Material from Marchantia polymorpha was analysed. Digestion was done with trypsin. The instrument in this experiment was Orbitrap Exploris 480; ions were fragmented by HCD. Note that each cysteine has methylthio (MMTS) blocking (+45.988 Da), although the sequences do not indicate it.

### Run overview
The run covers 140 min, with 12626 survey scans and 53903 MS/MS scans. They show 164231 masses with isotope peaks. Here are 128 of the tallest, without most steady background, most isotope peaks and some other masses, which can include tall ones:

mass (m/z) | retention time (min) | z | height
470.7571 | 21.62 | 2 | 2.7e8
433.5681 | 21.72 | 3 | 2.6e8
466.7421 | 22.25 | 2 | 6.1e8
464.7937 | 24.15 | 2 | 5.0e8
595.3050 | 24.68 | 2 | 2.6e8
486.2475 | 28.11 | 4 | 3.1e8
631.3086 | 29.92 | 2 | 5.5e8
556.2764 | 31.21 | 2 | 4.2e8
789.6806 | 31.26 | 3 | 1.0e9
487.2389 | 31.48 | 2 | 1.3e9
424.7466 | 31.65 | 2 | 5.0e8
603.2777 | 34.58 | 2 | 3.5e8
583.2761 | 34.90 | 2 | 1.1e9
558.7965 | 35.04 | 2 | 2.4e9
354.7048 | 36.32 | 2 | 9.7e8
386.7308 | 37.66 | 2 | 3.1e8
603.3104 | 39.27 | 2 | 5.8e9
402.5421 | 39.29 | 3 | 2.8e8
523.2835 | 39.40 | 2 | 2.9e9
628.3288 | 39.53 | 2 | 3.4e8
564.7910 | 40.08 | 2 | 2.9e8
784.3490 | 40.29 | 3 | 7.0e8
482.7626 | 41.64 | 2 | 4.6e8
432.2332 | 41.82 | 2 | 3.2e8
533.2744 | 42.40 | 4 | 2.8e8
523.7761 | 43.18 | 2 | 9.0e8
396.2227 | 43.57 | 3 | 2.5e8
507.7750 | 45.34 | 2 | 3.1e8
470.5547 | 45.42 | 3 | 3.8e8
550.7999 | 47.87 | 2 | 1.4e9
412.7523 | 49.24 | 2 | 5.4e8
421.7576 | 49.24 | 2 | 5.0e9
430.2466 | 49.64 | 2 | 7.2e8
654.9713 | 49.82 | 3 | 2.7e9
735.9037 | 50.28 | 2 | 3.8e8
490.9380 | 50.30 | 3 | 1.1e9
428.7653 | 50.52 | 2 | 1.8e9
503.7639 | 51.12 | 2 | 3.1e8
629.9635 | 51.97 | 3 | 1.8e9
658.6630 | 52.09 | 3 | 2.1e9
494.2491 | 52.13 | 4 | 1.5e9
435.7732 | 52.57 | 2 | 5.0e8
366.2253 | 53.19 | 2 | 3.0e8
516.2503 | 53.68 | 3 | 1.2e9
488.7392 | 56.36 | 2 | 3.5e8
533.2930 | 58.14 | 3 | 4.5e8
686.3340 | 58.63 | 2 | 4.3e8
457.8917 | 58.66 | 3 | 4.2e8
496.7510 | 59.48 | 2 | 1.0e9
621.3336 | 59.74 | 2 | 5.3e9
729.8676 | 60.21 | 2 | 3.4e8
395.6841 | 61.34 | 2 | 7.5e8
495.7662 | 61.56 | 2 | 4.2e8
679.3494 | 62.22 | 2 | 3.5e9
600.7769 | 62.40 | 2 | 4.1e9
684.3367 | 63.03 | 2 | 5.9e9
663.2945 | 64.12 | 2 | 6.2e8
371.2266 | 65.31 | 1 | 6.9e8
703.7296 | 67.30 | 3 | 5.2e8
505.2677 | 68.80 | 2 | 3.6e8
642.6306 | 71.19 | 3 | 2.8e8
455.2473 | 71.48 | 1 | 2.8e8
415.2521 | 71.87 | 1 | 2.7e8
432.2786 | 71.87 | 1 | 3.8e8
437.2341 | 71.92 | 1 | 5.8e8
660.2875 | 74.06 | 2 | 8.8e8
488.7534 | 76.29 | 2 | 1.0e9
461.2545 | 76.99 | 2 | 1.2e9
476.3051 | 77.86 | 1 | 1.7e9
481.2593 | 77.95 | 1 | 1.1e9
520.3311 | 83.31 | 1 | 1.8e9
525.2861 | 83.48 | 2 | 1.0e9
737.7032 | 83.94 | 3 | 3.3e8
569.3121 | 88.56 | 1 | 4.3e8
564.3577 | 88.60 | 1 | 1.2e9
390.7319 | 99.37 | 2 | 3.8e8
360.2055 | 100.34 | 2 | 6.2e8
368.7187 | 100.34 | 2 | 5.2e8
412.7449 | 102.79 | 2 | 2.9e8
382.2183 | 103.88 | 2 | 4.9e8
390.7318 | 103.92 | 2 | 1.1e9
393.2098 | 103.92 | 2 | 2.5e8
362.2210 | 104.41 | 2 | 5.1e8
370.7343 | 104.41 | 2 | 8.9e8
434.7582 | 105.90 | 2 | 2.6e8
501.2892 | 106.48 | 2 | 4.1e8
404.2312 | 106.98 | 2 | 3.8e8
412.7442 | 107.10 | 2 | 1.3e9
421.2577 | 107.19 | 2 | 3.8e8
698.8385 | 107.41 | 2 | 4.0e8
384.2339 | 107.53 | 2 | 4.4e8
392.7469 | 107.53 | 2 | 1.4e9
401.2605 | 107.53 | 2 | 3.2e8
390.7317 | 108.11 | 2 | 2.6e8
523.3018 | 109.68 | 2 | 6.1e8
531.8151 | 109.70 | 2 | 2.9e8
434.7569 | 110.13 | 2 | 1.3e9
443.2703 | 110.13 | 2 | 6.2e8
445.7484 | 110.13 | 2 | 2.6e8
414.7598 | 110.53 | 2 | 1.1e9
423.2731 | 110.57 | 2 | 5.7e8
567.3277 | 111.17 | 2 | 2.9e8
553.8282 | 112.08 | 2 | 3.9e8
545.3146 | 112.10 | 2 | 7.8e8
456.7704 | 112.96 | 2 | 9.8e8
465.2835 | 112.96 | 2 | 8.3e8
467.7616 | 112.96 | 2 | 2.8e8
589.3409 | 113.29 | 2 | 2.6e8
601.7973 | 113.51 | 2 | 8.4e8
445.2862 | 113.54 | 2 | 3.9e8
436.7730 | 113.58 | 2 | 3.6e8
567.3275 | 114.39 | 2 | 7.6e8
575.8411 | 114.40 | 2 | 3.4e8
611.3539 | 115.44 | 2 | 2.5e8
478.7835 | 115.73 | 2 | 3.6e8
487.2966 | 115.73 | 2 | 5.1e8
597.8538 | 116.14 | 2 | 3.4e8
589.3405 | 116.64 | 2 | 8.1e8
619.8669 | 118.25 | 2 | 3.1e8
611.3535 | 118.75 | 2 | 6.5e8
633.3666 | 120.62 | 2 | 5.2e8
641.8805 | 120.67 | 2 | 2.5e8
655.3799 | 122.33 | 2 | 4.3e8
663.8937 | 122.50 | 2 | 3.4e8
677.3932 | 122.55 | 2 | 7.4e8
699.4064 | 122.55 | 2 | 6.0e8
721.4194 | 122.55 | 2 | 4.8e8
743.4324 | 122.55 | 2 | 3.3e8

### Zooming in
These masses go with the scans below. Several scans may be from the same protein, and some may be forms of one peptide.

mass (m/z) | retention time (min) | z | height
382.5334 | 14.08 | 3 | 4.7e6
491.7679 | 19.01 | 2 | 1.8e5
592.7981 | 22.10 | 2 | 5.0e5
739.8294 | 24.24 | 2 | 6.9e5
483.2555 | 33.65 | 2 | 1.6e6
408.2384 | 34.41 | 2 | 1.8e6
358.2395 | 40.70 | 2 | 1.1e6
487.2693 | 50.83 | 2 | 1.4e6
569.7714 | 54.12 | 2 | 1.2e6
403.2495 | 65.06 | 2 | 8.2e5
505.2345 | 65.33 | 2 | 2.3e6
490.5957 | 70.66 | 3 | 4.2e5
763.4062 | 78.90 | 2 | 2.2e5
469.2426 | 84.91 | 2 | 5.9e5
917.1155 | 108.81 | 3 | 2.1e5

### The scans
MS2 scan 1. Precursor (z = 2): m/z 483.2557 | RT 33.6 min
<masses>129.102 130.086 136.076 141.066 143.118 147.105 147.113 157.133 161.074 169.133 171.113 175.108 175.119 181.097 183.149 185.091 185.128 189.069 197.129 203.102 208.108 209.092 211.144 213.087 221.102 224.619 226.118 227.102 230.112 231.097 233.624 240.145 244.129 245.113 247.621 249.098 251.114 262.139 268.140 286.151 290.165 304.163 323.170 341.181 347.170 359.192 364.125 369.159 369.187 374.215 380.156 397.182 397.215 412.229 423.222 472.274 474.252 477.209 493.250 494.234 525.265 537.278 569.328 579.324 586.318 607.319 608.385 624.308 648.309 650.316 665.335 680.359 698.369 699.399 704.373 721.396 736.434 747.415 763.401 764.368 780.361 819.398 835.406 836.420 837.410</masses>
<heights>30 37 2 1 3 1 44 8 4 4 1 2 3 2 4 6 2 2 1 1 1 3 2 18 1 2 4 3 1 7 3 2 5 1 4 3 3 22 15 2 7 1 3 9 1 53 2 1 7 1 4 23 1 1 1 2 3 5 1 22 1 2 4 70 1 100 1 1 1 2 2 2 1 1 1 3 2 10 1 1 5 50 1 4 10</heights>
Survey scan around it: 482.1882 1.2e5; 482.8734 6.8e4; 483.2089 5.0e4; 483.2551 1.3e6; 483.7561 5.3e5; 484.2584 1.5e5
Possible identities:
#1 [-17.0265]-QREPLPDK, very high, 99%
Source protein: Protein MOR1 (AXG93_4273s1120, A0A176VEP1)
Explained peaks: 147.11 -> y(1); 262.14 -> y(2); 359.19 -> y(3); 472.27 -> y(4); 569.33 -> y(5); 698.37 -> y(6); 268.14 -> b(2); 397.18 -> b(3); 494.23 -> b(4); 247.62 -> b(4)++; 607.32 -> b(5); 304.16 -> b(5)++; 704.37 -> b(6); 819.40 -> b(7); 129.10 -> y(1)-H2O; 130.09 -> y(1)-NH3; 244.13 -> y(2)-H2O; 245.11 -> y(2)-NH3; 341.18 -> y(3)-H2O; 680.36 -> y(6)-H2O; 251.11 -> b(2)-NH3; 380.16 -> b(3)-NH3; 477.21 -> b(4)-NH3; 240.15 -> a(2); 369.19 -> a(3); 579.32 -> a(5); 474.25 -> parent-H2O++; 183.15 -> internal PL-CO; 185.09 -> internal PD-CO; 209.09 -> internal EP-H2O; 211.14 -> internal PL; 213.09 -> internal PD; 227.10 -> internal EP; 286.15 -> internal RE; 423.22 -> internal PLPD

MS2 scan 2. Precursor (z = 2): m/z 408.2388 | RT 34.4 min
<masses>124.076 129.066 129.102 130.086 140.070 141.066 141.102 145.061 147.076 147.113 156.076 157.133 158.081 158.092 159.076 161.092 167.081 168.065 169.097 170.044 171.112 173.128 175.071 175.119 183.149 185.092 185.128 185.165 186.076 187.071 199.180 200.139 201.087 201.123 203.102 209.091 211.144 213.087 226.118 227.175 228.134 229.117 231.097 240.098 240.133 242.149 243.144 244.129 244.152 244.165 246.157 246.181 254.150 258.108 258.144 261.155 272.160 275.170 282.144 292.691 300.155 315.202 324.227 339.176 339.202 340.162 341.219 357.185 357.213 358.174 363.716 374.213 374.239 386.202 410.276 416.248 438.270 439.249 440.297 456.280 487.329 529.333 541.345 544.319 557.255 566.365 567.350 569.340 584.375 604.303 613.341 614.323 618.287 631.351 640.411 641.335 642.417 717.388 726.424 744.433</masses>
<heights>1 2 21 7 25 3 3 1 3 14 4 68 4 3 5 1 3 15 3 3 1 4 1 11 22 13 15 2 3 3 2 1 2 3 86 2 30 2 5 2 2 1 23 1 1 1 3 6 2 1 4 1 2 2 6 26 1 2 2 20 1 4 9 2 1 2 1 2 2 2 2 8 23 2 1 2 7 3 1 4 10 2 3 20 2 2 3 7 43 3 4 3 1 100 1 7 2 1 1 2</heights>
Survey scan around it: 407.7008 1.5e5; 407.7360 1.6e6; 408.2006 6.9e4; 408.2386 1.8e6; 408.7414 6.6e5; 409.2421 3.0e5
Possible identities:
#1 ALSGLQAR, very high, 99%
Source protein: Protein MOR1 (AXG93_4273s1120, A0A176VEP1)
Explained peaks: 175.12 -> y(1); 246.16 -> y(2); 374.21 -> y(3); 244.15 -> y(4)++; 544.32 -> y(5); 631.35 -> y(6); 744.43 -> y(7); 185.13 -> b(2); 272.16 -> b(3); 158.09 -> y(1)-NH3; 357.19 -> y(3)-NH3; 613.34 -> y(6)-H2O; 614.32 -> y(6)-NH3; 726.42 -> y(7)-H2O; 363.72 -> y(7)-H2O++; 254.15 -> b(3)-H2O; 157.13 -> a(2); 244.17 -> a(3); 240.13 -> internal LSG-H2O; 258.14 -> internal LSG; 386.20 -> internal SGLQ

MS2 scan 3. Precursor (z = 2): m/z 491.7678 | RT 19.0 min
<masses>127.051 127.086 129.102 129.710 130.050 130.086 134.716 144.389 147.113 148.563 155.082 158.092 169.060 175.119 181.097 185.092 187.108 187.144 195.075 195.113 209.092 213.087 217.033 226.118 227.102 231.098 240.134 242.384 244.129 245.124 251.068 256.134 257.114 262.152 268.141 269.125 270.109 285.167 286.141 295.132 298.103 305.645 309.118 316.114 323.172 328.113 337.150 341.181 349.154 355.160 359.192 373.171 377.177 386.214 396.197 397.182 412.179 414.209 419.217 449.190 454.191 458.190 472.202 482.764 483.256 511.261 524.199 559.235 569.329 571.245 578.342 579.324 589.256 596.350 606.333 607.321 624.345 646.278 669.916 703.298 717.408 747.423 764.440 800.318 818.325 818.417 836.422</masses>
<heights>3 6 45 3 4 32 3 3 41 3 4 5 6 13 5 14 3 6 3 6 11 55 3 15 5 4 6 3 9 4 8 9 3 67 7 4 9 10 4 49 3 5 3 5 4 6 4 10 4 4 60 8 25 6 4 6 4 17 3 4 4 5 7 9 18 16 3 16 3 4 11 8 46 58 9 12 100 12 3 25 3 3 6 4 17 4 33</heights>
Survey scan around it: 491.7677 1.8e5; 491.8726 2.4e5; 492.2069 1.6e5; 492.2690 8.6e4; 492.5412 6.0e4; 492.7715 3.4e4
Compared with scan 1, the neutral mass is about 17.02 Da heavier. Recurring here: scan 1's y(1), y(3) and y(5). Shifted by that mass, divided by the ion's charge: that scan's b(2) to 285.17, b(3) to 414.21, b(4) to 511.26, b(4)++ to 256.13, b(5) to 624.35.
Possible identities:
#1 QREPLPDK, high, 95%
Source protein: Protein MOR1 (AXG93_4273s1120, A0A176VEP1)
Explained peaks: 147.11 -> y(1); 359.19 -> y(3); 569.33 -> y(5); 285.17 -> b(2); 414.21 -> b(3); 511.26 -> b(4); 256.13 -> b(4)++; 624.35 -> b(5); 836.42 -> b(7); 129.10 -> y(1)-H2O; 130.09 -> y(1)-NH3; 244.13 -> y(2)-H2O; 341.18 -> y(3)-H2O; 268.14 -> b(2)-NH3; 396.20 -> b(3)-H2O; 397.18 -> b(3)-NH3; 606.33 -> b(5)-H2O; 607.32 -> b(5)-NH3; 818.42 -> b(7)-H2O; 386.21 -> a(3); 596.35 -> a(5); 482.76 -> parent-H2O++; 483.26 -> parent-NH3++

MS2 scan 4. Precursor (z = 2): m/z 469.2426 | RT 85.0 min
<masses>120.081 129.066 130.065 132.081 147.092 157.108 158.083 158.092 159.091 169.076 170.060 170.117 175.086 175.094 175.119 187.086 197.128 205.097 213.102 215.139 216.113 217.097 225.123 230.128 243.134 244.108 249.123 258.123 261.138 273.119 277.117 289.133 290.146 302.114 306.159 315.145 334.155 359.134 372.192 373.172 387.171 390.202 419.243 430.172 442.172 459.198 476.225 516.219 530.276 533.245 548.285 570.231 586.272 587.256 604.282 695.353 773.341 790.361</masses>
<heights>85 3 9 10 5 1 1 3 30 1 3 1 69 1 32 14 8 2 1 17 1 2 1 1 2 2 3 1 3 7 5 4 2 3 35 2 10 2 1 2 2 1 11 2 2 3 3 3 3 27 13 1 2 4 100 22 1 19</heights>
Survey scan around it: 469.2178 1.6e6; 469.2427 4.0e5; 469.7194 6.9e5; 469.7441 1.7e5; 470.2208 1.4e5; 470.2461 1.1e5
Possible identities:
#1 EIFELMR, very high, 99%
Source protein: Enoyl reductase (ER) domain-containing protein (AXG93_4321s1030, A0A176VPZ6)
Explained peaks: 175.12 -> y(1); 306.16 -> y(2); 419.24 -> y(3); 548.29 -> y(4); 695.35 -> y(5); 243.13 -> b(2); 390.20 -> b(3); 157.11 -> y(1)-H2O; 158.09 -> y(1)-NH3; 289.13 -> y(2)-NH3; 530.28 -> y(4)-H2O; 225.12 -> b(2)-H2O; 372.19 -> b(3)-H2O; 215.14 -> a(2); 120.08 -> imm. F

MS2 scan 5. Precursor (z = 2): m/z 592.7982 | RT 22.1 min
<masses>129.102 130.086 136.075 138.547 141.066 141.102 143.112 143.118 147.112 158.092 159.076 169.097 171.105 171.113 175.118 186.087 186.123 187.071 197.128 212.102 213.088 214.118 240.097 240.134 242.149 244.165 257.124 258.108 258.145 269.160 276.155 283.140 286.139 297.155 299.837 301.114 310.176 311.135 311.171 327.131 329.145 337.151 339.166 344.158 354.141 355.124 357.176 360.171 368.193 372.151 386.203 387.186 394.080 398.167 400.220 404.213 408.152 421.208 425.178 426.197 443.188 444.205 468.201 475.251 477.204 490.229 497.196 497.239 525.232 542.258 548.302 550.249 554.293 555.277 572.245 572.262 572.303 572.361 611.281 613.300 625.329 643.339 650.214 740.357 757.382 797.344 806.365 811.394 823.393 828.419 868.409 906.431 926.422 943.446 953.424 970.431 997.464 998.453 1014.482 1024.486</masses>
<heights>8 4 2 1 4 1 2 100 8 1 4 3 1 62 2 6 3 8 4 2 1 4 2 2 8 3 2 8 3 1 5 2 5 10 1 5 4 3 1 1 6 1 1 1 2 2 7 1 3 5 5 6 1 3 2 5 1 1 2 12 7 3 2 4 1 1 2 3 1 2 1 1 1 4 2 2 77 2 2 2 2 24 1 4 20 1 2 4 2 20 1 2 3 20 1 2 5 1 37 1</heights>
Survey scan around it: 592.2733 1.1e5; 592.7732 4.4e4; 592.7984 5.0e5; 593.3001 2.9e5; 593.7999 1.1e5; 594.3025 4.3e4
Possible identities:
#1 AVADANAPAQEK, very high, 99%
Source protein: Protein MOR1 (AXG93_4273s1120, A0A176VEP1)
Explained peaks: 147.11 -> y(1); 276.16 -> y(2); 404.21 -> y(3); 475.25 -> y(4); 572.30 -> y(5); 643.34 -> y(6); 757.38 -> y(7); 828.42 -> y(8); 943.45 -> y(9); 1014.48 -> y(10); 171.11 -> b(2); 242.15 -> b(3); 357.18 -> b(4); 542.26 -> b(6); 129.10 -> y(1)-H2O; 130.09 -> y(1)-NH3; 258.15 -> y(2)-H2O; 386.20 -> y(3)-H2O; 387.19 -> y(3)-NH3; 554.29 -> y(5)-H2O; 555.28 -> y(5)-NH3; 625.33 -> y(6)-H2O; 740.36 -> y(7)-NH3; 811.39 -> y(8)-NH3; 926.42 -> y(9)-NH3; 997.46 -> y(10)-NH3; 339.17 -> b(4)-H2O; 525.23 -> b(6)-NH3; 143.12 -> a(2); 141.10 -> internal AP-CO; 158.09 -> internal AN-CO; 159.08 -> internal AD-CO; 169.10 -> internal AP; 186.09 -> internal AN; 187.07 -> internal AD; 240.10 -> internal QE-H2O; 240.13 -> internal APA; 257.12 -> internal ANA; 258.11 -> internal QE; 283.14 -> internal NAP; 286.14 -> internal VAD; 297.16 -> internal PAQ; 301.11 -> internal DAN; 311.14 -> internal AQE-H2O; 329.15 -> internal AQE; 368.19 -> internal APAQ; 372.15 -> internal ADAN; 426.20 -> internal PAQE

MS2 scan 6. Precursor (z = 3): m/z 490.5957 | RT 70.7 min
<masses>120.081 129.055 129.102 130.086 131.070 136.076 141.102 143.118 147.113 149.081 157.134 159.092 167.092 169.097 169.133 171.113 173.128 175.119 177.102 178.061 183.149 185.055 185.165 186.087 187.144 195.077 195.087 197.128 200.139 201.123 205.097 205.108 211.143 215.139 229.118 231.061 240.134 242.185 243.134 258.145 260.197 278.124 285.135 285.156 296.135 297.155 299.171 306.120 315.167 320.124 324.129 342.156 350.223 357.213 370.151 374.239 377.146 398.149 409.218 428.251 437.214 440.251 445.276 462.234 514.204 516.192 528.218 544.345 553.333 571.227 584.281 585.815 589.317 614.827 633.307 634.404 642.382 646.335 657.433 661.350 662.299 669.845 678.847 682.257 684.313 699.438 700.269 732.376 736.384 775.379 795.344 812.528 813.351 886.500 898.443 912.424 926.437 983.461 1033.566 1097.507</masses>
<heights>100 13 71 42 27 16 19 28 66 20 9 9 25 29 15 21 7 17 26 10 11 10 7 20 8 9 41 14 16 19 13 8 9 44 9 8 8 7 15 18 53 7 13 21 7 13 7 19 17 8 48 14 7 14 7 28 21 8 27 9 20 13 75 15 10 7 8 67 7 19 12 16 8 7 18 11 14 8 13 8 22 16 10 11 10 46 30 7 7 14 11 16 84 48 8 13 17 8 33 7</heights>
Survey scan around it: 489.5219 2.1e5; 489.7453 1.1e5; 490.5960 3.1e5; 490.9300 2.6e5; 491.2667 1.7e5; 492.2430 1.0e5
Possible identities:
#1 IEGHFGGDIVANLK, very high, 99%
Source protein: Protein MOR1 (AXG93_4273s1120, A0A176VEP1)
Explained peaks: 147.11 -> y(1); 260.20 -> y(2); 374.24 -> y(3); 445.28 -> y(4); 544.35 -> y(5); 657.43 -> y(6); 886.50 -> y(9); 1033.57 -> y(10); 585.82 -> y(11)++; 678.85 -> y(13)++; 243.13 -> b(2); 437.21 -> b(4); 584.28 -> b(5); 813.35 -> b(8); 926.44 -> b(9); 129.10 -> y(1)-H2O; 130.09 -> y(1)-NH3; 242.19 -> y(2)-H2O; 357.21 -> y(3)-NH3; 428.25 -> y(4)-NH3; 669.85 -> y(13)-H2O++; 795.34 -> b(8)-H2O; 215.14 -> a(2); 409.22 -> a(4); 898.44 -> a(9); 285.16 -> internal VAN; 299.17 -> internal ANL; 306.12 -> internal EGH-H2O; 324.13 -> internal EGH; 342.16 -> internal GHF; 377.15 -> internal FGGD; 120.08 -> imm. F

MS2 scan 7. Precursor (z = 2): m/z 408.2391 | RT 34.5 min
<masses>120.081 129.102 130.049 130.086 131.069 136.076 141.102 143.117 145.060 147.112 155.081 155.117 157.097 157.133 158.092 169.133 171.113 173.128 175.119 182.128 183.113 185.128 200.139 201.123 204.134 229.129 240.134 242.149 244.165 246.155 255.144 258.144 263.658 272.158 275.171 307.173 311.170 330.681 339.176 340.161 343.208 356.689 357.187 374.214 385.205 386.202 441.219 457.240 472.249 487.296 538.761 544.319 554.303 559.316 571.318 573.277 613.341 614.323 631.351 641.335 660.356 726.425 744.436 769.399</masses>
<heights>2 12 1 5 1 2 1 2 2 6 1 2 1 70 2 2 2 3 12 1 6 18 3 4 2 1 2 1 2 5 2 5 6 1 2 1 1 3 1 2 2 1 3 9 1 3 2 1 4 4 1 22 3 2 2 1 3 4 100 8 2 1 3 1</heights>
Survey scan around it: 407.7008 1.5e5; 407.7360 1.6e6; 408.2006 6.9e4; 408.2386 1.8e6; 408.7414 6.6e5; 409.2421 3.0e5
Same precursor as scan 2 and at about the same time. Recurring here: that scan's b(2), b(3), y(1), y(2), y(3), y(5), y(6) and y(7).
Possible identities:
#1 ALSGLQAR, very high, 99%
Source protein: Protein MOR1 (AXG93_4273s1120, A0A176VEP1)
Explained peaks: 175.12 -> y(1); 246.16 -> y(2); 374.21 -> y(3); 487.30 -> y(4); 544.32 -> y(5); 631.35 -> y(6); 744.44 -> y(7); 185.13 -> b(2); 272.16 -> b(3); 158.09 -> y(1)-NH3; 229.13 -> y(2)-NH3; 357.19 -> y(3)-NH3; 613.34 -> y(6)-H2O; 614.32 -> y(6)-NH3; 307.17 -> y(6)-H2O++; 726.43 -> y(7)-H2O; 311.17 -> b(4)-H2O; 157.13 -> a(2); 244.17 -> a(3); 143.12 -> internal GL-CO; 145.06 -> internal SG; 171.11 -> internal GL; 173.13 -> internal LS-CO; 183.11 -> internal LS-H2O; 201.12 -> internal LS; 240.13 -> internal LSG-H2O; 242.15 -> internal LQ; 258.14 -> internal LSG; 386.20 -> internal SGLQ

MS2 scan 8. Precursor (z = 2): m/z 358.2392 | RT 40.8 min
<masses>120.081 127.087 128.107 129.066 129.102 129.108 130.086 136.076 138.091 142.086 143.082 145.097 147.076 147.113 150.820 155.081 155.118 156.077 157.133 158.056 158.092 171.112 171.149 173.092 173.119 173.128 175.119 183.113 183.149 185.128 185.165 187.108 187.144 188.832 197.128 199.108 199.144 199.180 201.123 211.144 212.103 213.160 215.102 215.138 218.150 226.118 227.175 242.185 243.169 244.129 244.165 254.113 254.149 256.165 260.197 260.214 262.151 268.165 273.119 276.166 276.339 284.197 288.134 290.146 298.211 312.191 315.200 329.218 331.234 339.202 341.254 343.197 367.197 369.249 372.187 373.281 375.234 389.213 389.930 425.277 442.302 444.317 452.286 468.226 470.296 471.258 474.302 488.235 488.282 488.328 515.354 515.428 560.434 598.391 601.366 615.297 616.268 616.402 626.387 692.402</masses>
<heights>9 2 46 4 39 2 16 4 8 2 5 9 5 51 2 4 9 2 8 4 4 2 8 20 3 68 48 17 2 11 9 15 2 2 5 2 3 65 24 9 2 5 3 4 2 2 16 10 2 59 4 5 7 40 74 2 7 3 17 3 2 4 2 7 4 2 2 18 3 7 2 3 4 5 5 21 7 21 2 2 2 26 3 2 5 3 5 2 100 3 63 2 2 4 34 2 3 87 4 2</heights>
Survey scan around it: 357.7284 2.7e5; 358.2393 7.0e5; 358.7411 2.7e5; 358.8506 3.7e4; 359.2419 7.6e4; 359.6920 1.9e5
Possible identities:
#1 VTAAILK, very high, 99%
Source protein: Protein MOR1 (AXG93_4273s1120, A0A176VEP1)
Explained peaks: 147.11 -> y(1); 260.20 -> y(2); 373.28 -> y(3); 444.32 -> y(4); 515.35 -> y(5); 616.40 -> y(6); 201.12 -> b(2); 343.20 -> b(4); 129.10 -> y(1)-H2O; 130.09 -> y(1)-NH3; 242.19 -> y(2)-H2O; 243.17 -> y(2)-NH3; 598.39 -> y(6)-H2O; 183.11 -> b(2)-H2O; 254.15 -> b(3)-H2O; 173.13 -> a(2); 244.17 -> a(3); 315.20 -> a(4); 226.12 -> internal TAA-H2O; 244.13 -> internal TAA; 256.17 -> internal AAI; 298.21 -> internal AIL; 369.25 -> internal AAIL

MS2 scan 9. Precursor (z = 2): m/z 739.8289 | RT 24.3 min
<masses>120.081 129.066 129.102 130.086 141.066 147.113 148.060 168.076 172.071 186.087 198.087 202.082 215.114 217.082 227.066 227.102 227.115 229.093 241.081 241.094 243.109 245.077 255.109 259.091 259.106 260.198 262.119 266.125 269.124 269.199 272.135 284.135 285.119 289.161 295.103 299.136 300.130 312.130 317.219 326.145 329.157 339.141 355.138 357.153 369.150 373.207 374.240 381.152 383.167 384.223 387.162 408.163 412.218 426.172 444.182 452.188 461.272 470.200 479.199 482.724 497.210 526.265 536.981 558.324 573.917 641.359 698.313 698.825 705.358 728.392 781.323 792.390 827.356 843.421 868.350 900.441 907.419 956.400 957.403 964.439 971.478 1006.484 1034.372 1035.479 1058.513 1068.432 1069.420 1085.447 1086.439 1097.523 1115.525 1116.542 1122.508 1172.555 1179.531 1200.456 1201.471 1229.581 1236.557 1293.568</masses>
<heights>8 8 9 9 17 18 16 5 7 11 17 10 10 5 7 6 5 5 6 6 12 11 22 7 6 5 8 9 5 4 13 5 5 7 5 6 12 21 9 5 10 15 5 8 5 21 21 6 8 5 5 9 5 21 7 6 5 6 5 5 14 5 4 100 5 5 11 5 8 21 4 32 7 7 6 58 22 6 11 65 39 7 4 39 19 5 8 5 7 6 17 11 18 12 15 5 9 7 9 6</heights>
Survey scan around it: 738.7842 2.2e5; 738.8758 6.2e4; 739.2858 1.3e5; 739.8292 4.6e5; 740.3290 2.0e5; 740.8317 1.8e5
Possible identities:
#1 GGAGGGSAGDSM[+15.9949]PSGGIK, very high, 99%
Source protein: Protein MOR1 (AXG93_4273s1120, A0A176VEP1)
Explained peaks: 147.11 -> y(1); 260.20 -> y(2); 317.22 -> y(3); 374.24 -> y(4); 461.27 -> y(5); 558.32 -> y(6); 705.36 -> y(7); 792.39 -> y(8); 907.42 -> y(9); 964.44 -> y(10); 482.72 -> y(10)++; 1035.48 -> y(11); 1122.51 -> y(12); 1179.53 -> y(13); 1236.56 -> y(14); 1293.57 -> y(15); 186.09 -> b(3); 243.11 -> b(4); 300.13 -> b(5); 357.15 -> b(6); 444.18 -> b(7); 129.10 -> y(1)-H2O; 130.09 -> y(1)-NH3; 641.36 -> y(7)-CH4SO; 728.39 -> y(8)-CH4SO; 843.42 -> y(9)-CH4SO; 900.44 -> y(10)-CH4SO; 971.48 -> y(11)-CH4SO; 1058.51 -> y(12)-CH4SO; 1172.56 -> y(14)-CH4SO; 1229.58 -> y(15)-CH4SO; 168.08 -> b(3)-H2O; 339.14 -> b(6)-H2O; 426.17 -> b(7)-H2O; 497.21 -> b(8)-H2O; 215.11 -> a(4); 272.14 -> a(5); 329.16 -> a(6); 129.07 -> internal GA; 172.07 -> internal GGG; 202.08 -> internal GGS; 259.11 -> internal GGGS; 299.14 -> internal PSGG; 412.22 -> internal PSGGI

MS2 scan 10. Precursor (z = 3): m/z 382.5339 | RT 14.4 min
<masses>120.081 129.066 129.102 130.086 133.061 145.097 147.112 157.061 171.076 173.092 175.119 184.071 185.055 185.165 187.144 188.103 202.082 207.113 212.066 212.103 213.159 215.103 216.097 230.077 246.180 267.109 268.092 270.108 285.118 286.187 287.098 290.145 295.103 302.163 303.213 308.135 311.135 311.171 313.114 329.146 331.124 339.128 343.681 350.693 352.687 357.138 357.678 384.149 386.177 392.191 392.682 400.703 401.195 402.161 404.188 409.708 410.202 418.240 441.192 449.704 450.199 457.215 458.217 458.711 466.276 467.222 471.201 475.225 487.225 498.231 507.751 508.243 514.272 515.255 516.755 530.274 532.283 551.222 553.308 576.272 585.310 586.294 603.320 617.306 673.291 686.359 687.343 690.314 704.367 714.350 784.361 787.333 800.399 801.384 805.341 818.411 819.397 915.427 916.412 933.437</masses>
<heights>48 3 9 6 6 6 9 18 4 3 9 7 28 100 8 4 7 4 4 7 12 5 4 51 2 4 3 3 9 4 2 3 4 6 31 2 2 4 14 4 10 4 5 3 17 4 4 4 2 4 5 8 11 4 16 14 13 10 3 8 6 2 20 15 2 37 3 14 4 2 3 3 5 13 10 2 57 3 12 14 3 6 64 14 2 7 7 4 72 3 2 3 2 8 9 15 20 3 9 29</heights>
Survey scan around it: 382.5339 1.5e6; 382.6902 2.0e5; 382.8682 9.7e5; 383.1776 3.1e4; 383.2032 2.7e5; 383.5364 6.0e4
Possible identities: unassigned

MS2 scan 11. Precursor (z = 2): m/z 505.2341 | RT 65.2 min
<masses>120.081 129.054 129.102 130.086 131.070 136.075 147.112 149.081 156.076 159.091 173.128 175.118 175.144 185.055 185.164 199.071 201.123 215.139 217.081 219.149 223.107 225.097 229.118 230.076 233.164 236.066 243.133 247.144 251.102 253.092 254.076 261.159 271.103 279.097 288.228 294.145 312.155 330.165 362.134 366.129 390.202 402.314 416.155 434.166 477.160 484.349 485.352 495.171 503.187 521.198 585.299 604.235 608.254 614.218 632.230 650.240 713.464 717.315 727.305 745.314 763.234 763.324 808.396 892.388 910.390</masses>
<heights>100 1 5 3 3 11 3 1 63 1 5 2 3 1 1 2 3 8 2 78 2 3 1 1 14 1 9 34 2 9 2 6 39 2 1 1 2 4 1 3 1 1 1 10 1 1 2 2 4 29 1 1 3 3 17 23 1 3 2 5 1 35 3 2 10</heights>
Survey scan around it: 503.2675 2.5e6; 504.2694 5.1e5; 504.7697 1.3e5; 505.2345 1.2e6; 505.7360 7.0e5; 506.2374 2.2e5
Possible identities:
#1 VFLESYDH, very high, 99%
Source protein: Enoyl reductase (ER) domain-containing protein (AXG93_4321s1030, A0A176VPZ6)
Explained peaks: 156.08 -> y(1); 271.10 -> y(2); 434.17 -> y(3); 521.20 -> y(4); 650.24 -> y(5); 763.32 -> y(6); 910.39 -> y(7); 247.14 -> b(2); 253.09 -> y(2)-H2O; 416.16 -> y(3)-H2O; 503.19 -> y(4)-H2O; 632.23 -> y(5)-H2O; 745.31 -> y(6)-H2O; 892.39 -> y(7)-H2O; 219.15 -> a(2); 199.07 -> internal ES-H2O; 215.14 -> internal LE-CO; 217.08 -> internal ES; 223.11 -> internal SY-CO; 233.16 -> internal FL-CO; 243.13 -> internal LE; 251.10 -> internal SY; 261.16 -> internal FL; 279.10 -> internal YD; 312.16 -> internal LES-H2O; 330.17 -> internal LES; 366.13 -> internal SYD; 390.20 -> internal FLE; 495.17 -> internal ESYD; 120.08 -> imm. F; 136.08 -> imm. Y

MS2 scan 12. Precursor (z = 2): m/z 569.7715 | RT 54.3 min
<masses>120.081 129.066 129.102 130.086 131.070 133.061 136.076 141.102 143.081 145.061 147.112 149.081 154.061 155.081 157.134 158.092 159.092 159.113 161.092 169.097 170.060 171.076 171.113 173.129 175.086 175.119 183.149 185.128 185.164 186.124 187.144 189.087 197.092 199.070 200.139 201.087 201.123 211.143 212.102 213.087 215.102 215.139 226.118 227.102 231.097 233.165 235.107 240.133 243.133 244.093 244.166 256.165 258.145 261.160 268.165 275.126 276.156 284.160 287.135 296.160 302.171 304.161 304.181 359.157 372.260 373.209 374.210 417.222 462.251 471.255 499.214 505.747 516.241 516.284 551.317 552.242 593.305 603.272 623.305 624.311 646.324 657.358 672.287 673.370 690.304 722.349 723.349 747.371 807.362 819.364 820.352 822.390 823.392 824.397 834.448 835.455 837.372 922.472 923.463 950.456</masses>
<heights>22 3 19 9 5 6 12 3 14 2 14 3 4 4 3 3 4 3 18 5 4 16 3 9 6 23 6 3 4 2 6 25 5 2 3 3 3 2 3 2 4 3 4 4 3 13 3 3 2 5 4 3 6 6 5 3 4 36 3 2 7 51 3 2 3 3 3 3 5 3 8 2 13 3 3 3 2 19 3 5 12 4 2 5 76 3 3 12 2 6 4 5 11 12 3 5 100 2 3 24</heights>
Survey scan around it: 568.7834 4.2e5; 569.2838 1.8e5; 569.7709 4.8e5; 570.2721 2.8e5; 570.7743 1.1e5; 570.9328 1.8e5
Possible identities:
#1 STIFSSPDER, very high, 99%
Source protein: HMA domain-containing protein (AXG93_1527s1030, A0A176W9P5)
Explained peaks: 175.12 -> y(1); 304.16 -> y(2); 516.24 -> y(4); 603.27 -> y(5); 690.30 -> y(6); 837.37 -> y(7); 950.46 -> y(8); 189.09 -> b(2); 302.17 -> b(3); 623.31 -> b(6); 158.09 -> y(1)-NH3; 287.14 -> y(2)-NH3; 499.21 -> y(4)-NH3; 672.29 -> y(6)-H2O; 819.36 -> y(7)-H2O; 820.35 -> y(7)-NH3; 171.08 -> b(2)-H2O; 284.16 -> b(3)-H2O; 161.09 -> a(2); 187.14 -> internal TI-CO; 213.09 -> internal PD; 215.14 -> internal TI; 233.17 -> internal IF-CO; 235.11 -> internal FS; 261.16 -> internal IF; 120.08 -> imm. F

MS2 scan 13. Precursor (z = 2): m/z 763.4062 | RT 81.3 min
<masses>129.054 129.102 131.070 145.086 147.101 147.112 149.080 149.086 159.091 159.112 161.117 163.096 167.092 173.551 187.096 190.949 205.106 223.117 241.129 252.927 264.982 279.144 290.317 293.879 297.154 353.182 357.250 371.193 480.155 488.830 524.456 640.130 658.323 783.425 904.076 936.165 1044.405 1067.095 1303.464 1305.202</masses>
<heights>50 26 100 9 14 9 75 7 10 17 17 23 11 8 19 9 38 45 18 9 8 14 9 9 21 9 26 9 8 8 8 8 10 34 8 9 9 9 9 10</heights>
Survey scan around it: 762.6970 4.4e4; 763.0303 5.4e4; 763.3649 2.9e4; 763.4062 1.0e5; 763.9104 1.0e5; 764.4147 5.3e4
Possible identities: not identified

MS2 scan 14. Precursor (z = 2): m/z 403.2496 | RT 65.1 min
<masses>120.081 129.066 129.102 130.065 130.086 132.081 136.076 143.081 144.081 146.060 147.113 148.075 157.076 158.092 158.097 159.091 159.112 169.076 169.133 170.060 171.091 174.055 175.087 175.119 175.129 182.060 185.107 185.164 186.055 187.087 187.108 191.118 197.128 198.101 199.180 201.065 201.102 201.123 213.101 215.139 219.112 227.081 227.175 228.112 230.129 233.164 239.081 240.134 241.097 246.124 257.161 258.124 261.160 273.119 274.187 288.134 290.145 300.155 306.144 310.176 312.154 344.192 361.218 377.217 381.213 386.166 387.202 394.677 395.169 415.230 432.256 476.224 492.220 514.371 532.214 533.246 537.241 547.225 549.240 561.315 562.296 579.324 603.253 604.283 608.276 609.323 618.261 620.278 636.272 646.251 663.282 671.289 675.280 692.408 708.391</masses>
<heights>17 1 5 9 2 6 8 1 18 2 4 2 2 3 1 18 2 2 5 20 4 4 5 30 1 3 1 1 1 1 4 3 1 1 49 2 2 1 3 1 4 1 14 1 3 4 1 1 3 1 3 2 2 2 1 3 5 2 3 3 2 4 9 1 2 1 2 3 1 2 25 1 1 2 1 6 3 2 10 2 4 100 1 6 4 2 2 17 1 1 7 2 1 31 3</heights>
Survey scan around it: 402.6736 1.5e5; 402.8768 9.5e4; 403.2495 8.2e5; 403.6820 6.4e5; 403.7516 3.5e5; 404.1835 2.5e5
Possible identities:
#1 ILFASVR, very high, 99%
Source protein: Enoyl reductase (ER) domain-containing protein (AXG93_4321s1030, A0A176VPZ6)
Explained peaks: 175.12 -> y(1); 274.19 -> y(2); 361.22 -> y(3); 432.26 -> y(4); 579.32 -> y(5); 692.41 -> y(6); 227.18 -> b(2); 158.09 -> y(1)-NH3; 257.16 -> y(2)-NH3; 344.19 -> y(3)-NH3; 415.23 -> y(4)-NH3; 561.32 -> y(5)-H2O; 562.30 -> y(5)-NH3; 199.18 -> a(2); 159.11 -> internal SV-CO; 187.11 -> internal SV; 191.12 -> internal FA-CO; 219.11 -> internal FA; 233.16 -> internal LF-CO; 261.16 -> internal LF; 288.13 -> internal FAS-H2O; 306.14 -> internal FAS; 120.08 -> imm. F

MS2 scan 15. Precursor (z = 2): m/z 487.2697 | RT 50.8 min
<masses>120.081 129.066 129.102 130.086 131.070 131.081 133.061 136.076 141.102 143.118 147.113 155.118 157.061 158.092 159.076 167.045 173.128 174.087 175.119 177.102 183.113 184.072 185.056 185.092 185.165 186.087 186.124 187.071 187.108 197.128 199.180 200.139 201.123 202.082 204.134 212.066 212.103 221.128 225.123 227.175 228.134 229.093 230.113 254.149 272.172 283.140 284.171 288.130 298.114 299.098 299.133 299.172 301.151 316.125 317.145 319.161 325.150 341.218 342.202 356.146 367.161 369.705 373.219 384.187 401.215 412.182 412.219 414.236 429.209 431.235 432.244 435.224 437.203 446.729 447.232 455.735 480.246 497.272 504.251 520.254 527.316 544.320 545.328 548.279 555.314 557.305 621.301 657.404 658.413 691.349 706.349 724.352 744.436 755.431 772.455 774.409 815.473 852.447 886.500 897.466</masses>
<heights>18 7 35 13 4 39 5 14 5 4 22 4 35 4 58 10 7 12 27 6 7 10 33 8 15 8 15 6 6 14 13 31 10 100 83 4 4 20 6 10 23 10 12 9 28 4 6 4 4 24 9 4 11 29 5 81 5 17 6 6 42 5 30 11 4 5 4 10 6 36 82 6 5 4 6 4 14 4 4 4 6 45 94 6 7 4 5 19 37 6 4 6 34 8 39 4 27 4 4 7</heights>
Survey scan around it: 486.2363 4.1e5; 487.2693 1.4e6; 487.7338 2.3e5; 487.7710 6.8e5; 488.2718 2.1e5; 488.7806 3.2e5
Possible identities:
#1 SAASLLGQAR, high, 90%
Source protein: Protein MOR1 (AXG93_4273s1120, A0A176VEP1)
Explained peaks: 175.12 -> y(1); 431.24 -> y(4); 544.32 -> y(5); 657.40 -> y(6); 744.44 -> y(7); 815.47 -> y(8); 159.08 -> b(2); 230.11 -> b(3); 317.15 -> b(4); 158.09 -> y(1)-NH3; 212.10 -> b(3)-H2O; 299.13 -> b(4)-H2O; 412.22 -> b(5)-H2O; 131.08 -> a(2)

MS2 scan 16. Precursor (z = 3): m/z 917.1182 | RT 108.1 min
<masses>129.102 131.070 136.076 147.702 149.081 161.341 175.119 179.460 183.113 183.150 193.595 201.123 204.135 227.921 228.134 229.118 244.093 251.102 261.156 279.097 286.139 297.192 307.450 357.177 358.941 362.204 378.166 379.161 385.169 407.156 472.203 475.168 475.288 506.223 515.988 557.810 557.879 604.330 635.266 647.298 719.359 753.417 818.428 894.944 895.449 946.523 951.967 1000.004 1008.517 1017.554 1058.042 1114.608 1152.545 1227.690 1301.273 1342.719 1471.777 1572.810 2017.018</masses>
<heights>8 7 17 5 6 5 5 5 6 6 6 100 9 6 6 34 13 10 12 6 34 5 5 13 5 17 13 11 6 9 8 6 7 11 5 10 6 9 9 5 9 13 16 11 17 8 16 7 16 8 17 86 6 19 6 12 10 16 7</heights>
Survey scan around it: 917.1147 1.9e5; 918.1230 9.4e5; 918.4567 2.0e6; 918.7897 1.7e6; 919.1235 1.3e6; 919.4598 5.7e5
Possible identities:
#1 DIGADYVLNSETEDIPAKVDEITGGK, very high, 99%
Source protein: Enoyl reductase (ER) domain-containing protein (AXG93_4321s1030, A0A176VPZ6)
Explained peaks: 204.14 -> y(2); 261.16 -> y(3); 362.20 -> y(4); 475.29 -> y(5); 604.33 -> y(6); 719.36 -> y(7); 818.43 -> y(8); 946.52 -> y(9); 1017.55 -> y(10); 1114.61 -> y(11); 557.81 -> y(11)++; 1227.69 -> y(12); 1342.72 -> y(13); 1471.78 -> y(14); 1572.81 -> y(15); 894.94 -> y(17)++; 951.97 -> y(18)++; 1008.52 -> y(19)++; 1058.04 -> y(20)++; 229.12 -> b(2); 286.14 -> b(3); 357.18 -> b(4); 472.20 -> b(5); 635.27 -> b(6); 129.10 -> y(1)-H2O; 1000.00 -> y(19)-NH3++; 201.12 -> a(2); 228.13 -> internal LN; 244.09 -> internal GAD; 251.10 -> internal DY-CO; 279.10 -> internal DY; 297.19 -> internal PAK; 378.17 -> internal DYV; 407.16 -> internal GADY; 475.17 -> internal ETED; 136.08 -> imm. Y; 895.45 -> y(17)++ isotope

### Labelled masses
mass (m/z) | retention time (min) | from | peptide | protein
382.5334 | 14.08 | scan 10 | unlabelled | -
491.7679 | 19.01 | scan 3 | QREPLPDK | Protein MOR1 (A0A176VEP1)
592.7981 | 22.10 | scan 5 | AVADANAPAQEK | Protein MOR1 (A0A176VEP1)
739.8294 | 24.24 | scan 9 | GGAGGGSAGDSM[+15.9949]PSGGIK | Protein MOR1 (A0A176VEP1)
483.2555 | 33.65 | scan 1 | [-17.0265]-QREPLPDK | Protein MOR1 (A0A176VEP1)
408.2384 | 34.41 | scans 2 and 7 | ALSGLQAR | Protein MOR1 (A0A176VEP1)
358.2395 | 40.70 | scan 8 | VTAAILK | Protein MOR1 (A0A176VEP1)
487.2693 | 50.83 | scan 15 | SAASLLGQAR | Protein MOR1 (A0A176VEP1)
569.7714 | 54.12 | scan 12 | STIFSSPDER | HMA domain-containing protein (A0A176W9P5)
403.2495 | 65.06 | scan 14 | ILFASVR | Enoyl reductase (ER) domain-containing protein (A0A176VPZ6)
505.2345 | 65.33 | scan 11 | VFLESYDH | Enoyl reductase (ER) domain-containing protein (A0A176VPZ6)
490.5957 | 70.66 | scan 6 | IEGHFGGDIVANLK | Protein MOR1 (A0A176VEP1)
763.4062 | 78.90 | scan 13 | unlabelled | -
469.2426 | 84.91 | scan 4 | EIFELMR | Enoyl reductase (ER) domain-containing protein (A0A176VPZ6)
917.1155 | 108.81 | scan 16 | DIGADYVLNSETEDIPAKVDEITGGK | Enoyl reductase (ER) domain-containing protein (A0A176VPZ6)

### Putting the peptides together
- Scans 1, 2, 3, 5, 6, 7, 8, 9 and 15: 7 peptides of Protein MOR1 (AXG93_4273s1120, A0A176VEP1). These scans cover residues 245-256, 698-725, 782-795, 1037-1043 and 2165-2180 of its 2195 residues.
- Scans 4, 11, 14 and 16: 4 peptides of Enoyl reductase (ER) domain-containing protein (AXG93_4321s1030, A0A176VPZ6). These scans cover residues 305-330, 346-352, 402-408 and 441-448 of its 448 residues.